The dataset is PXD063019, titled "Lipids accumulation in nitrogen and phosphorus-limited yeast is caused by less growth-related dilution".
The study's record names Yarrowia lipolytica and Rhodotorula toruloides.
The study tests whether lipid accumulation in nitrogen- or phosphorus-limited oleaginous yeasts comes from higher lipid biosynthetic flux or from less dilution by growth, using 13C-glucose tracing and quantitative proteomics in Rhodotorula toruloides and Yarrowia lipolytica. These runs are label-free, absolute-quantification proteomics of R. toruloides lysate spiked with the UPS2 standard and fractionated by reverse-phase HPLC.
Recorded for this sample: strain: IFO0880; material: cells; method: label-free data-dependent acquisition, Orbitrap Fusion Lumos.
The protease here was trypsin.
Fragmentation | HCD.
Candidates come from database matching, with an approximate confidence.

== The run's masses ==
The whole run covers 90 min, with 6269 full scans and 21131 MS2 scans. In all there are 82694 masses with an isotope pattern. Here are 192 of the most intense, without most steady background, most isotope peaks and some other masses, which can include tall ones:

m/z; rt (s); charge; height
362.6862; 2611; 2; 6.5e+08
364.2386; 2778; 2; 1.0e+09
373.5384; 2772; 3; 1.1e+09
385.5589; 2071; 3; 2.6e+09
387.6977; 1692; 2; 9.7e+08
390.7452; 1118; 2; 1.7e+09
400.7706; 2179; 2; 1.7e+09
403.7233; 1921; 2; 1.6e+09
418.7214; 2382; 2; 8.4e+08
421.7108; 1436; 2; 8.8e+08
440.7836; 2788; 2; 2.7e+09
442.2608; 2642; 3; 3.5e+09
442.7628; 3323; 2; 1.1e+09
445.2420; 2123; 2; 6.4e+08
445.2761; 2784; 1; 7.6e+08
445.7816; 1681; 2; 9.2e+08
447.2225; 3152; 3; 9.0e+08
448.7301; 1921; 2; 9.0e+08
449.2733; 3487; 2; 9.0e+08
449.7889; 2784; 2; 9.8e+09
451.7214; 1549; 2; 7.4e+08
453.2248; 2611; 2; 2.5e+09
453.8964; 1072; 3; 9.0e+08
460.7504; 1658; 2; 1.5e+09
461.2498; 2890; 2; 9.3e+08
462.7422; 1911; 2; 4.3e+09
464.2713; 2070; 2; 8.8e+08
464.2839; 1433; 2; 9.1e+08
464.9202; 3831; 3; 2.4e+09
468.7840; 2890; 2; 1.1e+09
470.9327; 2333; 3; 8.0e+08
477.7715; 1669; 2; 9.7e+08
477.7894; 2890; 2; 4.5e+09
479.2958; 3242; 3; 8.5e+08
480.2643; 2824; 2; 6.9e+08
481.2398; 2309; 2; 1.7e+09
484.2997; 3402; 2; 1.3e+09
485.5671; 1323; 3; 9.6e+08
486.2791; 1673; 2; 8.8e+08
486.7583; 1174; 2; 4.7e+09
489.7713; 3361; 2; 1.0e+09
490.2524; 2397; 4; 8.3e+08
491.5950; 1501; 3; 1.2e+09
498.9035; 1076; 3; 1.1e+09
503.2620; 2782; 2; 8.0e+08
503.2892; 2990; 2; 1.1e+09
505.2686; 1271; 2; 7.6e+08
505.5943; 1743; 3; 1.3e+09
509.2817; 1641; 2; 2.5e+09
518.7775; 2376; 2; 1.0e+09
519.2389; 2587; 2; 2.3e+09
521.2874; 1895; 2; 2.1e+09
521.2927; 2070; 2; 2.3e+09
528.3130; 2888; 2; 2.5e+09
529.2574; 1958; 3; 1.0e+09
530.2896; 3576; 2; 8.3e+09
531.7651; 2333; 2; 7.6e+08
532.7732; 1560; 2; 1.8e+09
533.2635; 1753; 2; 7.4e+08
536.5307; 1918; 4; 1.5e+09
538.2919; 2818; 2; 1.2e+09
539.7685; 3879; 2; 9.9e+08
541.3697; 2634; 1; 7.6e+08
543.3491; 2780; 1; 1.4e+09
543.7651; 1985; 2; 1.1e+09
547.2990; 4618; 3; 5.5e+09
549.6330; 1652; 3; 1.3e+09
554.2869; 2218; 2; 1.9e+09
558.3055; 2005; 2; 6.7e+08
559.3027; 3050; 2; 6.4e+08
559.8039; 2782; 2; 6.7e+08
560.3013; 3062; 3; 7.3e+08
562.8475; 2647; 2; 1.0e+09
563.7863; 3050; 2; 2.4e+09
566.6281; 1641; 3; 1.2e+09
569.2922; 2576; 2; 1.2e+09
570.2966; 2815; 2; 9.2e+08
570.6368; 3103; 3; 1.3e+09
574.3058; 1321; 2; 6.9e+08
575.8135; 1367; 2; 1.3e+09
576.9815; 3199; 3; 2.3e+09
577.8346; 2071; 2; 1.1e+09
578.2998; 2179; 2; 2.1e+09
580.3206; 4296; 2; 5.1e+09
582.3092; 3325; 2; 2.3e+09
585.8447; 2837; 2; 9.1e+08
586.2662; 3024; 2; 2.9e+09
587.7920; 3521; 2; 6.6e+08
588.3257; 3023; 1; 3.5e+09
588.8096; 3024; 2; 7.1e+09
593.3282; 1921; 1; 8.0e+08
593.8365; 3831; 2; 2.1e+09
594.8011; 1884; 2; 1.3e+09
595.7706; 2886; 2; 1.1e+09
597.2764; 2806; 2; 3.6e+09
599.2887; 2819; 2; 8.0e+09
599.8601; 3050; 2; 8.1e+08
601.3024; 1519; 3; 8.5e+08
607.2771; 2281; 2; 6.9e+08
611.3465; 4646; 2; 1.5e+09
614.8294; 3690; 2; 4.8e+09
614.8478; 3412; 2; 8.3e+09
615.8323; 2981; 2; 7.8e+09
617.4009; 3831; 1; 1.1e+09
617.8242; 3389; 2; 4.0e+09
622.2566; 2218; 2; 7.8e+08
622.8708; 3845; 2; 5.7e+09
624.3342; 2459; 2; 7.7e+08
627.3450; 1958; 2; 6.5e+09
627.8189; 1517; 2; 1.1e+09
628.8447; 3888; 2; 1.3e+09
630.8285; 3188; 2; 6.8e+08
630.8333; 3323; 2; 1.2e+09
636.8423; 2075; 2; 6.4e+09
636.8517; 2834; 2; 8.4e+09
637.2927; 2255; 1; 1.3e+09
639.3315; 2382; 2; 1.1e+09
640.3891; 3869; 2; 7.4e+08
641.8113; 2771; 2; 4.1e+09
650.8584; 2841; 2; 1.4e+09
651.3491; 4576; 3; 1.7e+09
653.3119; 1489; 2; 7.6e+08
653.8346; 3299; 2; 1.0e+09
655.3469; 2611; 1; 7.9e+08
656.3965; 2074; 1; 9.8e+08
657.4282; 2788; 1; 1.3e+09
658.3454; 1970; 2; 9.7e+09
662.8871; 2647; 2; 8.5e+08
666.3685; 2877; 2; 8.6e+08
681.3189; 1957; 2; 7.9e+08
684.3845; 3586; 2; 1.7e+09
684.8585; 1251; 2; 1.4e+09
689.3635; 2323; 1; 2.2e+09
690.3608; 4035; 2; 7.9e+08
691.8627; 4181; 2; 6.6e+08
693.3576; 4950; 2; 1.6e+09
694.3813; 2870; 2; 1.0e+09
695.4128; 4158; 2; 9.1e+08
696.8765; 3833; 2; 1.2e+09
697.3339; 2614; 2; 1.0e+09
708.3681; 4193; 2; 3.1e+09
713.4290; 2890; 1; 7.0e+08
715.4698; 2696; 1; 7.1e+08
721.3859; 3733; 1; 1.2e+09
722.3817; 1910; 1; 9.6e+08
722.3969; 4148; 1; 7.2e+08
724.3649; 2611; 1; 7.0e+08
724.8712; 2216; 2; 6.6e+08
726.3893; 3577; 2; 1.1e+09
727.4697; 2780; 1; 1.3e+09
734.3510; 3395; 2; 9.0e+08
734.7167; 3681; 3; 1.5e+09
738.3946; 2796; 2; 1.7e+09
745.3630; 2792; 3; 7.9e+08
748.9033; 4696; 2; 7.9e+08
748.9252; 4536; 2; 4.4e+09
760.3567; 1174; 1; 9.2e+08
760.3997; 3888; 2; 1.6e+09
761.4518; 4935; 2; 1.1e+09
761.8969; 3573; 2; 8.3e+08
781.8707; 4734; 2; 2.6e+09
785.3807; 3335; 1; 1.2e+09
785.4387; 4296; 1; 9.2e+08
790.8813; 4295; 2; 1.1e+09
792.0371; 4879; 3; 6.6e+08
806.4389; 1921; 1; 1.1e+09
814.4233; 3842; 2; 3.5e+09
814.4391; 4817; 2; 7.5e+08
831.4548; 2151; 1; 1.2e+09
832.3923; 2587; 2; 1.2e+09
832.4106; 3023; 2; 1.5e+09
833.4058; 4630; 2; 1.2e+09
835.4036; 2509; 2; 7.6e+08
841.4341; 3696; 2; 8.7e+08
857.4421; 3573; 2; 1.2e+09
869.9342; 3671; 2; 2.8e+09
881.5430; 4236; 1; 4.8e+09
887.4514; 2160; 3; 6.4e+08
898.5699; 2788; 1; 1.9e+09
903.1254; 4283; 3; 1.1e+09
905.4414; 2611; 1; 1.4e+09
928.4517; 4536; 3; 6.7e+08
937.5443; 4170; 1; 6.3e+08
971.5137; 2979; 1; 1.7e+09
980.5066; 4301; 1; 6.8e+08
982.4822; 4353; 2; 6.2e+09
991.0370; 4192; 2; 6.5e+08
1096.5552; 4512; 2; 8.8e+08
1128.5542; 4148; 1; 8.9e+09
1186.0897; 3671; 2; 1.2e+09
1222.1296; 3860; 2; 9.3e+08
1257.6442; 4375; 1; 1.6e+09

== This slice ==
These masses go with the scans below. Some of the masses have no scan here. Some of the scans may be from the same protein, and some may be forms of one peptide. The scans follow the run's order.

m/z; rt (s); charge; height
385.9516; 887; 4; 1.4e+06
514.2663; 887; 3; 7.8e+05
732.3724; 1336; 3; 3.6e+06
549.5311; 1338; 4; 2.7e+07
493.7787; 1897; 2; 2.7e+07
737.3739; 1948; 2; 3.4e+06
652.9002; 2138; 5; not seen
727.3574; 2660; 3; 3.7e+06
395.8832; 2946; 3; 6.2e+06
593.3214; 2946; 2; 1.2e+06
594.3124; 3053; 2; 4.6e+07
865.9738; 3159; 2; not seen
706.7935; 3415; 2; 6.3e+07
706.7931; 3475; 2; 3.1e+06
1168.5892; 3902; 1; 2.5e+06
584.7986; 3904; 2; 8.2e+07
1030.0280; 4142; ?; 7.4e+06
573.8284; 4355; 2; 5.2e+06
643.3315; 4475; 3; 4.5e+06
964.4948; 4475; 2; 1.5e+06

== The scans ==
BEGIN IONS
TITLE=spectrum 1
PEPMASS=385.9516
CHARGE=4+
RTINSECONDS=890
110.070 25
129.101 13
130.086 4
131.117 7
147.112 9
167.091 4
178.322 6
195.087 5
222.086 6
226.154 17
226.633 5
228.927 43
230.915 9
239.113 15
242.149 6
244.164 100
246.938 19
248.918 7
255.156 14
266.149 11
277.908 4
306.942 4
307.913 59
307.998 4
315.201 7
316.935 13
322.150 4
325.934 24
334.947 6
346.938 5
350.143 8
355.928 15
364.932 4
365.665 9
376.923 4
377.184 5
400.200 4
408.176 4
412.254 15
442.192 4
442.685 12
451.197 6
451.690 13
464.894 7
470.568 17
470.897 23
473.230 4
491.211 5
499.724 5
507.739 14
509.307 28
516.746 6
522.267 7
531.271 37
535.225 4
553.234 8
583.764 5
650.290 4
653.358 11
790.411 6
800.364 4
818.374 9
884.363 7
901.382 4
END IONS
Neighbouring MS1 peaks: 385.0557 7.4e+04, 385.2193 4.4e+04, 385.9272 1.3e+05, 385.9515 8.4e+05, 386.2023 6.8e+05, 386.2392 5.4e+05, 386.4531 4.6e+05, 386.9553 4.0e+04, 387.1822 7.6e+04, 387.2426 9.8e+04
Peptide candidates:
1) LQTHPSSHGSPPAPK (0.99)
From: BY PROTMAP: gi|472583726|gb|EMS21350.1| mitochondrial carrier protein, family 25 [Rhodosporidium toruloides NP11] gi|647403222|emb|CDR49364.1| RHTO0S26e00254g1_1 [Rhodosporidium toruloides] (FGENESH: predicted gene_4.140, A0A0K3CC76)
Fragment assignments: 147.112 -> y1 | 244.164 -> y2 | 315.201 -> y3 | 412.254 -> y4 | 509.307 -> y5 | 255.156 -> y5^2 | 653.358 -> y7 | 790.411 -> y8 | 531.271 -> y11^2 | 400.200 -> y12^3 | 242.149 -> b2 | 473.230 -> b9^2 | 516.746 -> b10^2 | 377.184 -> b11^3 | 129.101 -> y1-H2O | 130.086 -> y1-NH3 | 226.154 -> y2-H2O | 522.267 -> y11-H2O^2 | 507.739 -> b10-H2O^2 | 266.149 -> internal-PPA | 322.150 -> internal-HPS | 553.234 -> internal-PSSHGS | 110.070 -> Imm-H

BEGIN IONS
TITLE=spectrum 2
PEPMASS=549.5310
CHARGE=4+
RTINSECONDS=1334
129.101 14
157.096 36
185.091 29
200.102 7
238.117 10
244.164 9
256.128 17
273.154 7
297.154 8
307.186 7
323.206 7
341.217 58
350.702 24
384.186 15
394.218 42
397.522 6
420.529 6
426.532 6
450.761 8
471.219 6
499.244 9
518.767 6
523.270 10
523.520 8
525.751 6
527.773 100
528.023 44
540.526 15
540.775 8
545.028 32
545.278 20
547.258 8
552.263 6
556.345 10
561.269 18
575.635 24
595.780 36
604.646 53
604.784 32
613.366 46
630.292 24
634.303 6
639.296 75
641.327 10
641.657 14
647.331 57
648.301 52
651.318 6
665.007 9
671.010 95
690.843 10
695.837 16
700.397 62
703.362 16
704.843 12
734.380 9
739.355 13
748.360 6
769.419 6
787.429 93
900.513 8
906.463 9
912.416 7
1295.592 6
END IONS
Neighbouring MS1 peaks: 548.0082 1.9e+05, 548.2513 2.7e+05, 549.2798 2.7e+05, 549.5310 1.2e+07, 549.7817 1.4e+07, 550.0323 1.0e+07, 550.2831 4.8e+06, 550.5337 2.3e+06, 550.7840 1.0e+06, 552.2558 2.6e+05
Peptide candidates:
1) SPAQSPRPDGGASSLSSGSKPPK (0.99)
From: BY PROTMAP: gi|472583055|gb|EMS20717.1| GTPase activating protein [Rhodosporidium toruloides NP11] gi|647396609|emb|CDR39048.1| RHTO0S04e00122g1_1 [Rhodosporidium toruloides] (FGENESH: predicted gene_9.350, A0A0K3CJN3)
Fragment assignments: 244.164 -> y2 | 341.217 -> y3 | 556.345 -> y5 | 613.366 -> y6 | 307.186 -> y6^2 | 700.397 -> y7 | 350.702 -> y7^2 | 787.429 -> y8 | 394.218 -> y8^2 | 900.513 -> y9 | 450.761 -> y9^2 | 575.635 -> y18^3 | 906.463 -> y19^2 | 604.646 -> y19^3 | 647.331 -> y20^3 | 671.010 -> y21^3 | 703.362 -> y22^3 | 527.773 -> y22^4 | 185.091 -> b2 | 256.128 -> b3 | 384.186 -> b4 | 471.219 -> b5 | 525.751 -> b11^2 | 561.269 -> b12^2 | 604.784 -> b13^2 | 1295.592 -> b14 | 648.301 -> b14^2 | 704.843 -> b15^2 | 748.360 -> b16^2 | 651.318 -> b21^3 | 129.101 -> y1-H2O | 323.206 -> y3-H2O | 769.419 -> y8-H2O | 238.117 -> b3-H2O | 552.263 -> b12-H2O^2 | 595.780 -> b13-H2O^2 | 639.296 -> b14-H2O^2 | 695.837 -> b15-H2O^2 | 739.355 -> b16-H2O^2 | 157.096 -> a2 | 545.028 -> p-H2O^4 | 545.278 -> p-NH3^4 | 200.102 -> internal-AQ | 273.154 -> internal-GSK | 297.154 -> internal-PAQ | 528.023 -> y22^4 13C

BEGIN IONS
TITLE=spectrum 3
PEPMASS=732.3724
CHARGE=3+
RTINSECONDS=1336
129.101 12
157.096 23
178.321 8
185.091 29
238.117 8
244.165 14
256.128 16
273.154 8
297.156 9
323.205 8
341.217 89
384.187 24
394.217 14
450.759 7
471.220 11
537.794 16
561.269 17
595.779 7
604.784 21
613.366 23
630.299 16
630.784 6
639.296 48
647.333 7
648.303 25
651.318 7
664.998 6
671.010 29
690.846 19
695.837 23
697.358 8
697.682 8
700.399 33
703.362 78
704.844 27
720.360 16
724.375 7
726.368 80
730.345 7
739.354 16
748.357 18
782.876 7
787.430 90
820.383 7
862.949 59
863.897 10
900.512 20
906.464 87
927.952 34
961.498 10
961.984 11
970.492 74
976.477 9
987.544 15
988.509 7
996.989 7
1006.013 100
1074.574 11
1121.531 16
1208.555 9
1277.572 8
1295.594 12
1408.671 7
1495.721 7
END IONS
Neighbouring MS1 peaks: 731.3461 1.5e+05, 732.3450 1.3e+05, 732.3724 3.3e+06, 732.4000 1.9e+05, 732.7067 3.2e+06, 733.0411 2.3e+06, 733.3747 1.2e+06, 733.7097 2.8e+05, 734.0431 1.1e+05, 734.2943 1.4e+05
Same neutral mass as scan 2, at another charge and at about the same time. Recurring here: that scan's y8, y8^2, y9, y9^2, y19^2, y20^3, y21^3 and y22^3.
Peptide candidates:
1) SPAQSPRPDGGASSLSSGSKPPK (0.99)
From: BY PROTMAP: gi|472583055|gb|EMS20717.1| GTPase activating protein [Rhodosporidium toruloides NP11] gi|647396609|emb|CDR39048.1| RHTO0S04e00122g1_1 [Rhodosporidium toruloides] (FGENESH: predicted gene_9.350, A0A0K3CJN3)
Fragment assignments: 244.165 -> y2 | 341.217 -> y3 | 613.366 -> y6 | 700.399 -> y7 | 787.430 -> y8 | 394.217 -> y8^2 | 900.512 -> y9 | 450.759 -> y9^2 | 987.544 -> y10 | 1074.574 -> y11 | 537.794 -> y11^2 | 862.949 -> y18^2 | 906.464 -> y19^2 | 970.492 -> y20^2 | 647.333 -> y20^3 | 1006.013 -> y21^2 | 671.010 -> y21^3 | 703.362 -> y22^3 | 185.091 -> b2 | 256.128 -> b3 | 384.187 -> b4 | 471.220 -> b5 | 724.375 -> b7 | 1121.531 -> b12 | 561.269 -> b12^2 | 1208.555 -> b13 | 604.784 -> b13^2 | 1295.594 -> b14 | 648.303 -> b14^2 | 1408.671 -> b15 | 704.844 -> b15^2 | 1495.721 -> b16 | 748.357 -> b16^2 | 820.383 -> b18^2 | 863.897 -> b19^2 | 927.952 -> b20^2 | 976.477 -> b21^2 | 129.101 -> y1-H2O | 323.205 -> y3-H2O | 961.498 -> y20-H2O^2 | 961.984 -> y20-NH3^2 | 238.117 -> b3-H2O | 595.779 -> b13-H2O^2 | 1277.572 -> b14-H2O | 639.296 -> b14-H2O^2 | 695.837 -> b15-H2O^2 | 739.354 -> b16-H2O^2 | 782.876 -> b17-H2O^2 | 157.096 -> a2 | 726.368 -> p-H2O^3 | 273.154 -> internal-GSK | 297.156 -> internal-PAQ

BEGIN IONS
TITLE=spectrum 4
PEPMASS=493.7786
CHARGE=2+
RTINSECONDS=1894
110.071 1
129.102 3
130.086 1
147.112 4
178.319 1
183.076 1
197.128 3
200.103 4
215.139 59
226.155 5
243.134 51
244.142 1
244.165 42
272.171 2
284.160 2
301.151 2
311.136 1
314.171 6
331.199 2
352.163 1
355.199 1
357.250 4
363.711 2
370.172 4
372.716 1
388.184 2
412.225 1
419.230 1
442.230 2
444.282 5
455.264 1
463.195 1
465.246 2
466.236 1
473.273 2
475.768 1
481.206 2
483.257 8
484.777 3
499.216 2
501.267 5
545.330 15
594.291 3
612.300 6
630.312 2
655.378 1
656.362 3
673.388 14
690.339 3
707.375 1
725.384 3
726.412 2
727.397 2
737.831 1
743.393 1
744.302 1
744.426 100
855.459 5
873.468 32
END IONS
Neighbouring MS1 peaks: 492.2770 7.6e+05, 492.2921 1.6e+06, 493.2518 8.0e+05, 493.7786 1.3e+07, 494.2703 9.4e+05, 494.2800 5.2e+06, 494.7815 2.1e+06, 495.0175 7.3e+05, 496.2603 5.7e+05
Peptide candidates:
1) LEAQTSIPK (0.99)
From: Protein YOP1 (AAT19DRAFT_14603, A0A2T0A8B6)
Fragment assignments: 147.112 -> y1 | 244.165 -> y2 | 357.250 -> y3 | 444.282 -> y4 | 545.330 -> y5 | 673.388 -> y6 | 744.426 -> y7 | 372.716 -> y7^2 | 873.468 -> y8 | 243.134 -> b2 | 314.171 -> b3 | 442.230 -> b4 | 630.312 -> b6 | 743.393 -> b7 | 129.102 -> y1-H2O | 130.086 -> y1-NH3 | 226.155 -> y2-H2O | 655.378 -> y6-H2O | 656.362 -> y6-NH3 | 726.412 -> y7-H2O | 727.397 -> y7-NH3 | 363.711 -> y7-H2O^2 | 855.459 -> y8-H2O | 612.300 -> b6-H2O | 725.384 -> b7-H2O | 215.139 -> a2 | 484.777 -> p-H2O^2 | 200.103 -> internal-AQ | 301.151 -> internal-AQT | 388.184 -> internal-AQTS

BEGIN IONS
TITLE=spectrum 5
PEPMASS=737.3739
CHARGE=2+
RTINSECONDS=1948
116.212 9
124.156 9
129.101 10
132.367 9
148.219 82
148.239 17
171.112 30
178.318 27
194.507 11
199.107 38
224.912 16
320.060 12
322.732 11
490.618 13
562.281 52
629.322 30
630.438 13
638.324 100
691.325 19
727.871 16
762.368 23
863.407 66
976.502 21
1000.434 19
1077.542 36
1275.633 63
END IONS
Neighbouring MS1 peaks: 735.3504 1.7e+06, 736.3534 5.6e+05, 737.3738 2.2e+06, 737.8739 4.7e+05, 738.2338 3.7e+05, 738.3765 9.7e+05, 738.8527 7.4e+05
Peptide candidates:
1) PTPTTLTAEPGSSSK (0.99)
From: Quinonprotein alcohol dehydrogenase-like superfamily (AAT19DRAFT_10521, A0A2S9ZZ18)
Fragment assignments: 562.281 -> y6 | 691.325 -> y7 | 762.368 -> y8 | 863.407 -> y9 | 976.502 -> y10 | 1077.542 -> y11 | 1275.633 -> y13 | 638.324 -> y13^2 | 199.107 -> b2 | 129.101 -> y1-H2O | 629.322 -> y13-H2O^2 | 171.112 -> a2

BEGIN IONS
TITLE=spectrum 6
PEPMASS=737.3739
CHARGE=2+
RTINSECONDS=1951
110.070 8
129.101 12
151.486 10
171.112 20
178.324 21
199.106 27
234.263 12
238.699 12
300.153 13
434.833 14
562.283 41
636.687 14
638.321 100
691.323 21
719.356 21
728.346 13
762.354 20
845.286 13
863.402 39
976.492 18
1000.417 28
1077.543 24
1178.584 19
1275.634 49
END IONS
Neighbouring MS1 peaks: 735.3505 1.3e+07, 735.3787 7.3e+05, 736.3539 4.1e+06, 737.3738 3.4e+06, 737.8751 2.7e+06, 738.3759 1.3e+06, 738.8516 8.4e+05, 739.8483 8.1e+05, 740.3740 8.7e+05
The same precursor as scan 5 and at about the same time. Recurring here: scan 5's y6, y7, y8, y9, y10, y11, y13 and y13^2.
Peptide candidates:
1) PTPTTLTAEPGSSSK (0.99)
From: Quinonprotein alcohol dehydrogenase-like superfamily (AAT19DRAFT_10521, A0A2S9ZZ18)
Fragment assignments: 562.283 -> y6 | 691.323 -> y7 | 762.354 -> y8 | 863.402 -> y9 | 976.492 -> y10 | 1077.543 -> y11 | 1178.584 -> y12 | 1275.634 -> y13 | 638.321 -> y13^2 | 199.106 -> b2 | 129.101 -> y1-H2O | 171.112 -> a2 | 300.153 -> internal-TPT

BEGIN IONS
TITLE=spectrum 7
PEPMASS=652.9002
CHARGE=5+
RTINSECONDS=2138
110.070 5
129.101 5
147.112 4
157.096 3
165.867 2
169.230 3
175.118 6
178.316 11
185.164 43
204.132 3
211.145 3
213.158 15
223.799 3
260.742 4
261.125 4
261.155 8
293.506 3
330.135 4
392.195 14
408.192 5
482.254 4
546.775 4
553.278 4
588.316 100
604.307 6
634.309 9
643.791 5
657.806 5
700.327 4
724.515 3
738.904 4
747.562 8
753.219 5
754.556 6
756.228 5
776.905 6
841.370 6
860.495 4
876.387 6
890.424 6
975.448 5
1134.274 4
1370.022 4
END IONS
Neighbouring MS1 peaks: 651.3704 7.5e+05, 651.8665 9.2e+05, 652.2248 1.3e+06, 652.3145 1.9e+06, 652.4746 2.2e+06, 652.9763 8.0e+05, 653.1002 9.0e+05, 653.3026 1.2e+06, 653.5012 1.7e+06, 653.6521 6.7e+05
Peptide candidates: none found

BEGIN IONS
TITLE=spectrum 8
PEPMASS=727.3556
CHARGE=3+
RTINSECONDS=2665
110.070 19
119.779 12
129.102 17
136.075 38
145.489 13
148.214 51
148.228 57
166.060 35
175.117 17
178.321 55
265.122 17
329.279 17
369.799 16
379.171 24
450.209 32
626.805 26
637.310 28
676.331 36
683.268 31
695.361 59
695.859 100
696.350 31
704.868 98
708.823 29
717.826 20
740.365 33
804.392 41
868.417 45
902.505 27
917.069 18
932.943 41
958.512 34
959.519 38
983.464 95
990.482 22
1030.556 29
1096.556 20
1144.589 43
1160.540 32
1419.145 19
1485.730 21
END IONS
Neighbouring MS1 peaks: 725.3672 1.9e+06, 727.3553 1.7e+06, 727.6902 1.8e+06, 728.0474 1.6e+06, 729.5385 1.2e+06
Peptide candidates:
1) TLTEQQQVAASMMTNSQRR (0.90)
From: Pescadillo homolog (NOP7, A0A061ARR8)
Fragment assignments: 175.117 -> y1 | 626.805 -> y11^2 | 676.331 -> y12^2 | 740.365 -> y13^2 | 804.392 -> y14^2 | 868.417 -> y15^2 | 932.943 -> y16^2 | 983.464 -> y17^2

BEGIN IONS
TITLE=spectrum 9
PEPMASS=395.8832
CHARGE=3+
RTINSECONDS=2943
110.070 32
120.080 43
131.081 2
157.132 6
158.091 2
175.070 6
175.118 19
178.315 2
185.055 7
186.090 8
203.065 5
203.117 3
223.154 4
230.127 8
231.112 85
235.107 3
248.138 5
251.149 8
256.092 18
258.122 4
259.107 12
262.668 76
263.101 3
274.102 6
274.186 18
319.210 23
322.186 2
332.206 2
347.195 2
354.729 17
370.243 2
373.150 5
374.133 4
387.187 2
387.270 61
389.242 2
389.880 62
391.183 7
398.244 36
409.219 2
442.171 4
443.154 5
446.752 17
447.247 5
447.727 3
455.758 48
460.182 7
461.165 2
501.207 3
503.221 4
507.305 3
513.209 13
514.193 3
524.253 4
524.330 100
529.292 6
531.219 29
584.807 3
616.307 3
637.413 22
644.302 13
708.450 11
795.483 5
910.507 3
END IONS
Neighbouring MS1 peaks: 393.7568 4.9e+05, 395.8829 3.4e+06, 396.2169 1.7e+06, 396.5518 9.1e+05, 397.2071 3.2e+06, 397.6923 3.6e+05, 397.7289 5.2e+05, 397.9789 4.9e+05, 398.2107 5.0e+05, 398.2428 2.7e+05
Peptide candidates:
1) QFDSAIHLVR (0.99)
From: Zinc finger, C2H2-type transcription factor (Rt10032_c13g5017, A0A511KKV2)
Fragment assignments: 175.118 -> y1 | 274.186 -> y2 | 387.270 -> y3 | 524.330 -> y4 | 262.668 -> y4^2 | 637.413 -> y5 | 319.210 -> y5^2 | 708.450 -> y6 | 354.729 -> y6^2 | 795.483 -> y7 | 398.244 -> y7^2 | 910.507 -> y8 | 455.758 -> y8^2 | 529.292 -> y9^2 | 158.091 -> y1-NH3 | 370.243 -> y3-NH3 | 507.305 -> y4-NH3 | 389.242 -> y7-H2O^2 | 446.752 -> y8-H2O^2 | 447.247 -> y8-NH3^2 | 258.122 -> b2-H2O | 259.107 -> b2-NH3 | 373.150 -> b3-H2O | 374.133 -> b3-NH3 | 460.182 -> b4-H2O | 461.165 -> b4-NH3 | 531.219 -> b5-H2O | 644.302 -> b6-H2O | 391.183 -> b7-H2O^2 | 447.727 -> b8-H2O^2 | 248.138 -> a2 | 389.880 -> p-H2O^3 | 175.070 -> internal-DS-CO | 185.055 -> internal-DS-H2O | 203.065 -> internal-DS | 223.154 -> internal-IH-CO | 235.107 -> internal-FD-CO | 251.149 -> internal-IH | 256.092 -> internal-DSA-H2O | 263.101 -> internal-FD | 274.102 -> internal-DSA | 322.186 -> internal-AIH | 387.187 -> internal-DSAI | 409.219 -> internal-SAIH | 110.070 -> Imm-H | 120.080 -> Imm-F

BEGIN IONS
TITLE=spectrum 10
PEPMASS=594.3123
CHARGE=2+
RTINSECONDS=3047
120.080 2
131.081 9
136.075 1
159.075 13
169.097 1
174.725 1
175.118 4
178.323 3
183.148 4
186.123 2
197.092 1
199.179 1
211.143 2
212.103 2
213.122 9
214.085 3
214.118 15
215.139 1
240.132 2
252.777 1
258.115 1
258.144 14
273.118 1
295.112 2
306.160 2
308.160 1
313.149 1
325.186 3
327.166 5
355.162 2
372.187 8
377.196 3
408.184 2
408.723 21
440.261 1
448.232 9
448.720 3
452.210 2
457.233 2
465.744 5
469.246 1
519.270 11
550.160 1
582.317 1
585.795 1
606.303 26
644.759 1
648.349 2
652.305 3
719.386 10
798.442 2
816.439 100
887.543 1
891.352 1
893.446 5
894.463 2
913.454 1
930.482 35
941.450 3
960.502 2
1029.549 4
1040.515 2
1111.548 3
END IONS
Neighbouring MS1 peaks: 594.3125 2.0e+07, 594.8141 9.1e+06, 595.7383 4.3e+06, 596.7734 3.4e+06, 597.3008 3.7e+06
Peptide candidates:
1) SAVNPLSAAAMR (0.99)
From: BY PROTMAP: gi|472583055|gb|EMS20717.1| GTPase activating protein [Rhodosporidium toruloides NP11] gi|647396609|emb|CDR39048.1| RHTO0S04e00122g1_1 [Rhodosporidium toruloides] (FGENESH: predicted gene_9.350, A0A0K3CJN3)
Fragment assignments: 175.118 -> y1 | 306.160 -> y2 | 377.196 -> y3 | 448.232 -> y4 | 519.270 -> y5 | 606.303 -> y6 | 719.386 -> y7 | 816.439 -> y8 | 408.723 -> y8^2 | 930.482 -> y9 | 465.744 -> y9^2 | 1029.549 -> y10 | 159.075 -> b2 | 258.144 -> b3 | 372.187 -> b4 | 913.454 -> y9-NH3 | 457.233 -> y9-NH3^2 | 240.132 -> b3-H2O | 355.162 -> b4-NH3 | 452.210 -> b5-NH3 | 131.081 -> a2 | 585.795 -> p-NH3^2 | 183.148 -> internal-PL-CO | 186.123 -> internal-VN-CO | 211.143 -> internal-PL | 212.103 -> internal-NP | 214.118 -> internal-VN | 325.186 -> internal-NPL

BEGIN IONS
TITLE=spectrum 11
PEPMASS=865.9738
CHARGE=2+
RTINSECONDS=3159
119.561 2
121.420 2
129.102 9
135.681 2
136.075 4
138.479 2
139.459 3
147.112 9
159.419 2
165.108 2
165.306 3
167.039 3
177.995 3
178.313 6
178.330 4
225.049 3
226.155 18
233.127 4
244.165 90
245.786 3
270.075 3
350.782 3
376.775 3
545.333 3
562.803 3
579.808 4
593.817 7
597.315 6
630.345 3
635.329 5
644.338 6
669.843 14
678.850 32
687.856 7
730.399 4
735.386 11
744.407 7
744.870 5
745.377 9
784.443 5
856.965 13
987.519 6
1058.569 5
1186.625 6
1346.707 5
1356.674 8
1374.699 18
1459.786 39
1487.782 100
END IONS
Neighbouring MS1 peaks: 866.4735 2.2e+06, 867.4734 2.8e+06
Compared with scan 4, the neutral mass is about 744.39 Da heavier. The peaks in common include that scan's y1, y2 and y5. Moved by the same mass: that scan's b2 to 987.519 (b8 here), b3 to 1058.569 (b9 here), b4 to 1186.625 (b10 here), b6 to 1374.699 (b12 here), b7 to 1487.782 (b13 here).
Peptide candidates:
1) YPTLNRLEAQTSIPK (0.99)
From: Protein YOP1 (AAT19DRAFT_14603, A0A2T0A8B6)
Fragment assignments: 147.112 -> y1 | 244.165 -> y2 | 545.333 -> y5 | 784.443 -> y14^2 | 987.519 -> b8 | 1058.569 -> b9 | 1186.625 -> b10 | 593.817 -> b10^2 | 644.338 -> b11^2 | 1374.699 -> b12 | 687.856 -> b12^2 | 1487.782 -> b13 | 744.407 -> b13^2 | 129.102 -> y1-H2O | 226.155 -> y2-H2O | 635.329 -> b11-H2O^2 | 1356.674 -> b12-H2O | 678.850 -> b12-H2O^2 | 735.386 -> b13-H2O^2 | 233.127 -> a2 | 1346.707 -> a12 | 1459.786 -> a13 | 856.965 -> p-H2O^2 | 136.075 -> Imm-Y

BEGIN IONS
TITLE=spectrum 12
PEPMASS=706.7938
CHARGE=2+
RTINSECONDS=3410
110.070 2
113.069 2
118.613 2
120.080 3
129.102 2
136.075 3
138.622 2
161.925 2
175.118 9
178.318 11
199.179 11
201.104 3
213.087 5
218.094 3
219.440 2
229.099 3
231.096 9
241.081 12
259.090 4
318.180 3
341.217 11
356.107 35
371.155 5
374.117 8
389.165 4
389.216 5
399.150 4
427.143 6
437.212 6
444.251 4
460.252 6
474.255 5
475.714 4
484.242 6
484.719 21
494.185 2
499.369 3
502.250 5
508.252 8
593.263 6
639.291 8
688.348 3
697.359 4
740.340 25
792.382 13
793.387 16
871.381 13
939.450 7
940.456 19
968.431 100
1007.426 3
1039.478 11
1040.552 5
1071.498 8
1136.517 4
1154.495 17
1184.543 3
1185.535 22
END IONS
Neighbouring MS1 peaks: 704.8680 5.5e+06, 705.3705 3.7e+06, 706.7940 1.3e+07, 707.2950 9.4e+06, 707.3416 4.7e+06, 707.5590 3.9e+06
Peptide candidates:
1) EEDAPMTMAFDR (0.99)
From: Quinonprotein alcohol dehydrogenase-like superfamily (AAT19DRAFT_10521, A0A2S9ZZ18)
Fragment assignments: 175.118 -> y1 | 437.212 -> y3 | 508.252 -> y4 | 639.291 -> y5 | 740.340 -> y6 | 871.381 -> y7 | 968.431 -> y8 | 484.719 -> y8^2 | 1039.478 -> y9 | 1154.495 -> y10 | 259.090 -> b2 | 374.117 -> b3 | 475.714 -> y8-H2O^2 | 241.081 -> b2-H2O | 356.107 -> b3-H2O | 427.143 -> b4-H2O | 231.096 -> a2 | 201.104 -> internal-PM-CO | 229.099 -> internal-PM | 120.080 -> Imm-F

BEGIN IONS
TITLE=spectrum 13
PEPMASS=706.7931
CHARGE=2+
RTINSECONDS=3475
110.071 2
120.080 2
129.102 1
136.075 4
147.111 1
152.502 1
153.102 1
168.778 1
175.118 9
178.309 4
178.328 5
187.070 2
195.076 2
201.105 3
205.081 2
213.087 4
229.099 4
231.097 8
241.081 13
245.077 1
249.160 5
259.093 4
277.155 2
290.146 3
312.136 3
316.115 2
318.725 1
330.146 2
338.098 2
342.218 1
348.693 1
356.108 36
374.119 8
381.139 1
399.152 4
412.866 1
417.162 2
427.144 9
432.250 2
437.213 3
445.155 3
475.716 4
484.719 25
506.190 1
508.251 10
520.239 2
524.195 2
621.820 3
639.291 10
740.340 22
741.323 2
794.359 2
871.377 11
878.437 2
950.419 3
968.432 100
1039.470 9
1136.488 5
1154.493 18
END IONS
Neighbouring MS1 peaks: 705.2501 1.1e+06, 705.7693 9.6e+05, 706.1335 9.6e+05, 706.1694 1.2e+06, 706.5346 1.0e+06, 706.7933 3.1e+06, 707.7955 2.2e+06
Same precursor as scan 12. Recurring here: that scan's y4, y5, y6, y7, y8, y8^2, y9 and y10.
Peptide candidates:
1) EEDAPMTMAFDR (0.99)
From: Quinonprotein alcohol dehydrogenase-like superfamily (AAT19DRAFT_10521, A0A2S9ZZ18)
Fragment assignments: 175.118 -> y1 | 290.146 -> y2 | 437.213 -> y3 | 508.251 -> y4 | 639.291 -> y5 | 740.340 -> y6 | 871.377 -> y7 | 968.432 -> y8 | 484.719 -> y8^2 | 1039.470 -> y9 | 520.239 -> y9^2 | 1154.493 -> y10 | 259.093 -> b2 | 374.119 -> b3 | 445.155 -> b4 | 950.419 -> y8-H2O | 475.716 -> y8-H2O^2 | 1136.488 -> y10-H2O | 241.081 -> b2-H2O | 356.108 -> b3-H2O | 427.144 -> b4-H2O | 524.195 -> b5-H2O | 231.097 -> a2 | 417.162 -> a4 | 187.070 -> internal-DA | 201.105 -> internal-PM-CO | 229.099 -> internal-PM | 245.077 -> internal-ED | 312.136 -> internal-PMT-H2O | 316.115 -> internal-EDA | 330.146 -> internal-PMT | 120.080 -> Imm-F

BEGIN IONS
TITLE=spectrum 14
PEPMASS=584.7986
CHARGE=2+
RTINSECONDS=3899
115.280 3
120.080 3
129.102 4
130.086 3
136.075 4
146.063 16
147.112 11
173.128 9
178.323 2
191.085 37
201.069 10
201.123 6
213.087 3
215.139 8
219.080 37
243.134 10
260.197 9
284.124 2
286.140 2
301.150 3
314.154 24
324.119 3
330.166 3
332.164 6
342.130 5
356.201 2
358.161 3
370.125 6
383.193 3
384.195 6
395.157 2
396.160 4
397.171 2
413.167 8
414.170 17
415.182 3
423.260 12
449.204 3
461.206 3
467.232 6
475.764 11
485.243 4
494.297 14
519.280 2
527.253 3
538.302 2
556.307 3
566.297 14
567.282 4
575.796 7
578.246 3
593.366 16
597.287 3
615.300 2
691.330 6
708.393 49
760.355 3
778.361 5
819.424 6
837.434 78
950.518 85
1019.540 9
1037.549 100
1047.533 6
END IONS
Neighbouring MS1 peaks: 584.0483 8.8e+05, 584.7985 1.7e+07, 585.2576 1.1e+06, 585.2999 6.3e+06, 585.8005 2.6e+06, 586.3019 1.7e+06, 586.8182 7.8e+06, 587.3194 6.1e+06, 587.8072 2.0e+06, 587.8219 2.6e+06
Peptide candidates:
1) MSLEDVAYIK (0.99)
From: Actin cytoskeleton-regulatory complex protein SLA1 (FGENESH: predicted gene_2.249, A0A0K3C6B2)
Fragment assignments: 147.112 -> y1 | 260.197 -> y2 | 423.260 -> y3 | 494.297 -> y4 | 593.366 -> y5 | 708.393 -> y6 | 837.434 -> y7 | 950.518 -> y8 | 475.764 -> y8^2 | 1037.549 -> y9 | 519.280 -> y9^2 | 219.080 -> b2 | 332.164 -> b3 | 461.206 -> b4 | 129.102 -> y1-H2O | 130.086 -> y1-NH3 | 819.424 -> y7-H2O | 1019.540 -> y9-H2O | 201.069 -> b2-H2O | 314.154 -> b3-H2O | 191.085 -> a2 | 575.796 -> p-H2O^2 | 173.128 -> internal-SL-CO | 201.123 -> internal-SL | 215.139 -> internal-LE-CO | 243.134 -> internal-LE | 286.140 -> internal-DVA | 330.166 -> internal-SLE | 358.161 -> internal-LED | 415.182 -> internal-EDVA | 449.204 -> internal-DVAY | 136.075 -> Imm-Y

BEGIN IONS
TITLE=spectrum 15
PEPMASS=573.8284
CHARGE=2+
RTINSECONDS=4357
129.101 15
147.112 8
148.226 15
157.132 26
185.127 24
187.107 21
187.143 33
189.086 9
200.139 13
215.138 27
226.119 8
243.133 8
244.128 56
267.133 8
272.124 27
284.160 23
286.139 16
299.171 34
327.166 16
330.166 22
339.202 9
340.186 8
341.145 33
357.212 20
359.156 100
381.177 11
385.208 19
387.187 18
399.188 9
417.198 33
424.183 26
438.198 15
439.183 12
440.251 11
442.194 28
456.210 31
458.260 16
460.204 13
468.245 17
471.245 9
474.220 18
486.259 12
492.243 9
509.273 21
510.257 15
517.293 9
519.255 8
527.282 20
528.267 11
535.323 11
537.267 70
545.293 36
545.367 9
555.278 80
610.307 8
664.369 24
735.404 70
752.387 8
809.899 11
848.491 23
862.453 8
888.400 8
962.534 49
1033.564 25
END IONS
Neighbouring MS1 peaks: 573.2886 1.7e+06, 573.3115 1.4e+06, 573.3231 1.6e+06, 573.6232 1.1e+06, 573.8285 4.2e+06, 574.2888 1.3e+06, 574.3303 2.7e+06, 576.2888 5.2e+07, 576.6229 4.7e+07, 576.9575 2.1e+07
Peptide candidates:
1) LANLAEFLQK (0.99)
From: separase (AAT19DRAFT_12174, A0A2T0AFF9)
Fragment assignments: 147.112 -> y1 | 535.323 -> y4 | 664.369 -> y5 | 735.404 -> y6 | 848.491 -> y7 | 962.534 -> y8 | 1033.564 -> y9 | 517.293 -> y9^2 | 185.127 -> b2 | 299.171 -> b3 | 129.101 -> y1-H2O | 157.132 -> a2

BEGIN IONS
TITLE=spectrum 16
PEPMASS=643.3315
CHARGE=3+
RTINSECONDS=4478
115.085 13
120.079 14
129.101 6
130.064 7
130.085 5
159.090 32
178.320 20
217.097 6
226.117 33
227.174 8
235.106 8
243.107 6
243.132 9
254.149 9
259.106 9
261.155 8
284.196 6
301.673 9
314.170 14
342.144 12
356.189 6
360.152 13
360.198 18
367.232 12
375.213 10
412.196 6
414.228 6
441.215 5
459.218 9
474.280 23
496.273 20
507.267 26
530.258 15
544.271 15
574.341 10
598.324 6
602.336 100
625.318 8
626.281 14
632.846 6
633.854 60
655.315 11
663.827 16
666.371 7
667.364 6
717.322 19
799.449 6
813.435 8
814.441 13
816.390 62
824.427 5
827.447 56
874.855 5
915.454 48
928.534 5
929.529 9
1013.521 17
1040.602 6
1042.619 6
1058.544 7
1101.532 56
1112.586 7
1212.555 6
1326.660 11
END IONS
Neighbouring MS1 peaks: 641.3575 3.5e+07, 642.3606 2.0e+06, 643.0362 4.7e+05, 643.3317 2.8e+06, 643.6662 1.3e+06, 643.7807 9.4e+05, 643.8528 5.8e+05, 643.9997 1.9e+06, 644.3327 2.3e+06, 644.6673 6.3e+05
Peptide candidates:
1) RAFVQPQWVVDC(+125.05)INK (0.99)
From: Pescadillo homolog (NOP7, A0A061ARR8)
Fragment assignments: 261.155 -> y2 | 717.322 -> y5 | 816.390 -> y6 | 915.454 -> y7 | 1101.532 -> y8 | 1326.660 -> y10 | 663.827 -> y10^2 | 375.213 -> b3 | 474.280 -> b4 | 602.336 -> b5 | 301.673 -> b5^2 | 827.447 -> b7 | 414.228 -> b7^2 | 1013.521 -> b8 | 507.267 -> b8^2 | 1112.586 -> b9 | 129.101 -> y1-H2O | 130.085 -> y1-NH3 | 1212.555 -> y9-NH3 | 655.315 -> y10-NH3^2 | 574.341 -> a5 | 799.449 -> a7 | 226.117 -> internal-QP | 314.170 -> internal-VVD | 342.144 -> internal-C(+125.05)I | 412.196 -> internal-PQW | 120.079 -> Imm-F | 159.090 -> Imm-W

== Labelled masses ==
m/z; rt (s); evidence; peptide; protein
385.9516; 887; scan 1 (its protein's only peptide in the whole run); LQTHPSSHGSPPAPK; BY PROTMAP: gi|472583726|gb|EMS21350.1| mitochondrial carrier protein, family 25 [Rhodosporidium toruloides NP11] gi|647403222|emb|CDR49364.1| RHTO0S26e00254g1_1 [Rhodosporidium toruloides] (A0A0K3CC76) (rests on one peptide)
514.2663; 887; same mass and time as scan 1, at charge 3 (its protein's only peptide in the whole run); LQTHPSSHGSPPAPK; BY PROTMAP: gi|472583726|gb|EMS21350.1| mitochondrial carrier protein, family 25 [Rhodosporidium toruloides NP11] gi|647403222|emb|CDR49364.1| RHTO0S26e00254g1_1 [Rhodosporidium toruloides] (A0A0K3CC76) (rests on one peptide)
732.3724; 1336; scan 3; SPAQSPRPDGGASSLSSGSKPPK; BY PROTMAP: gi|472583055|gb|EMS20717.1| GTPase activating protein [Rhodosporidium toruloides NP11] gi|647396609|emb|CDR39048.1| RHTO0S04e00122g1_1 [Rhodosporidium toruloides] (A0A0K3CJN3)
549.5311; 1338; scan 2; SPAQSPRPDGGASSLSSGSKPPK; BY PROTMAP: gi|472583055|gb|EMS20717.1| GTPase activating protein [Rhodosporidium toruloides NP11] gi|647396609|emb|CDR39048.1| RHTO0S04e00122g1_1 [Rhodosporidium toruloides] (A0A0K3CJN3)
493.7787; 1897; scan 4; LEAQTSIPK; Protein YOP1 (A0A2T0A8B6)
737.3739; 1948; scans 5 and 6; PTPTTLTAEPGSSSK; Quinonprotein alcohol dehydrogenase-like superfamily (A0A2S9ZZ18)
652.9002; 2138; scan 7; unlabelled; -
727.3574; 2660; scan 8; TLTEQQQVAASMMTNSQRR; NOP7
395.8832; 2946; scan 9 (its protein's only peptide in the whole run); QFDSAIHLVR; Zinc finger, C2H2-type transcription factor (A0A511KKV2) (rests on one peptide)
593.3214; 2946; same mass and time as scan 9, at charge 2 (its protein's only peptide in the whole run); QFDSAIHLVR; Zinc finger, C2H2-type transcription factor (A0A511KKV2) (rests on one peptide)
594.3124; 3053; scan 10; SAVNPLSAAAMR; BY PROTMAP: gi|472583055|gb|EMS20717.1| GTPase activating protein [Rhodosporidium toruloides NP11] gi|647396609|emb|CDR39048.1| RHTO0S04e00122g1_1 [Rhodosporidium toruloides] (A0A0K3CJN3)
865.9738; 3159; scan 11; YPTLNRLEAQTSIPK; Protein YOP1 (A0A2T0A8B6)
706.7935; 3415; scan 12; EEDAPMTMAFDR; Quinonprotein alcohol dehydrogenase-like superfamily (A0A2S9ZZ18)
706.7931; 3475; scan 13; EEDAPMTMAFDR; Quinonprotein alcohol dehydrogenase-like superfamily (A0A2S9ZZ18)
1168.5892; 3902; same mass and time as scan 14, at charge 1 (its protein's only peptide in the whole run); MSLEDVAYIK; Actin cytoskeleton-regulatory complex protein SLA1 (A0A0K3C6B2) (rests on one peptide)
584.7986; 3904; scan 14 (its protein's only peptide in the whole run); MSLEDVAYIK; Actin cytoskeleton-regulatory complex protein SLA1 (A0A0K3C6B2) (rests on one peptide)
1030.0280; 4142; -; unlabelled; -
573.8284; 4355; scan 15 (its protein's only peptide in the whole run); LANLAEFLQK; separase (A0A2T0AFF9) (rests on one peptide)
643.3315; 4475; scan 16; RAFVQPQWVVDC(+125.05)INK; NOP7
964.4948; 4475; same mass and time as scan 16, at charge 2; RAFVQPQWVVDC(+125.05)INK; NOP7

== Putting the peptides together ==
- Scans 2, 3 and 10: 2 peptides of BY PROTMAP: gi|472583055|gb|EMS20717.1| GTPase activating protein [Rhodosporidium toruloides NP11] gi|647396609|emb|CDR39048.1| RHTO0S04e00122g1_1 [Rhodosporidium toruloides] (FGENESH: predicted gene_9.350, A0A0K3CJN3). These scans cover residues 595-617 and 915-926 of its 1015 residues.
- Scans 4 and 11: 2 peptides of Protein YOP1 (AAT19DRAFT_14603, A0A2T0A8B6). These scans cover residues 22-36 of its 165 residues.
- Scans 5, 6, 12 and 13: 2 peptides of Quinonprotein alcohol dehydrogenase-like superfamily (AAT19DRAFT_10521, A0A2S9ZZ18). These scans cover residues 5-19 and 81-92 of its 413 residues.
- Scans 8 and 16: 2 peptides of Pescadillo homolog (NOP7, A0A061ARR8). These scans cover residues 440-454 and 585-603 of its 639 residues.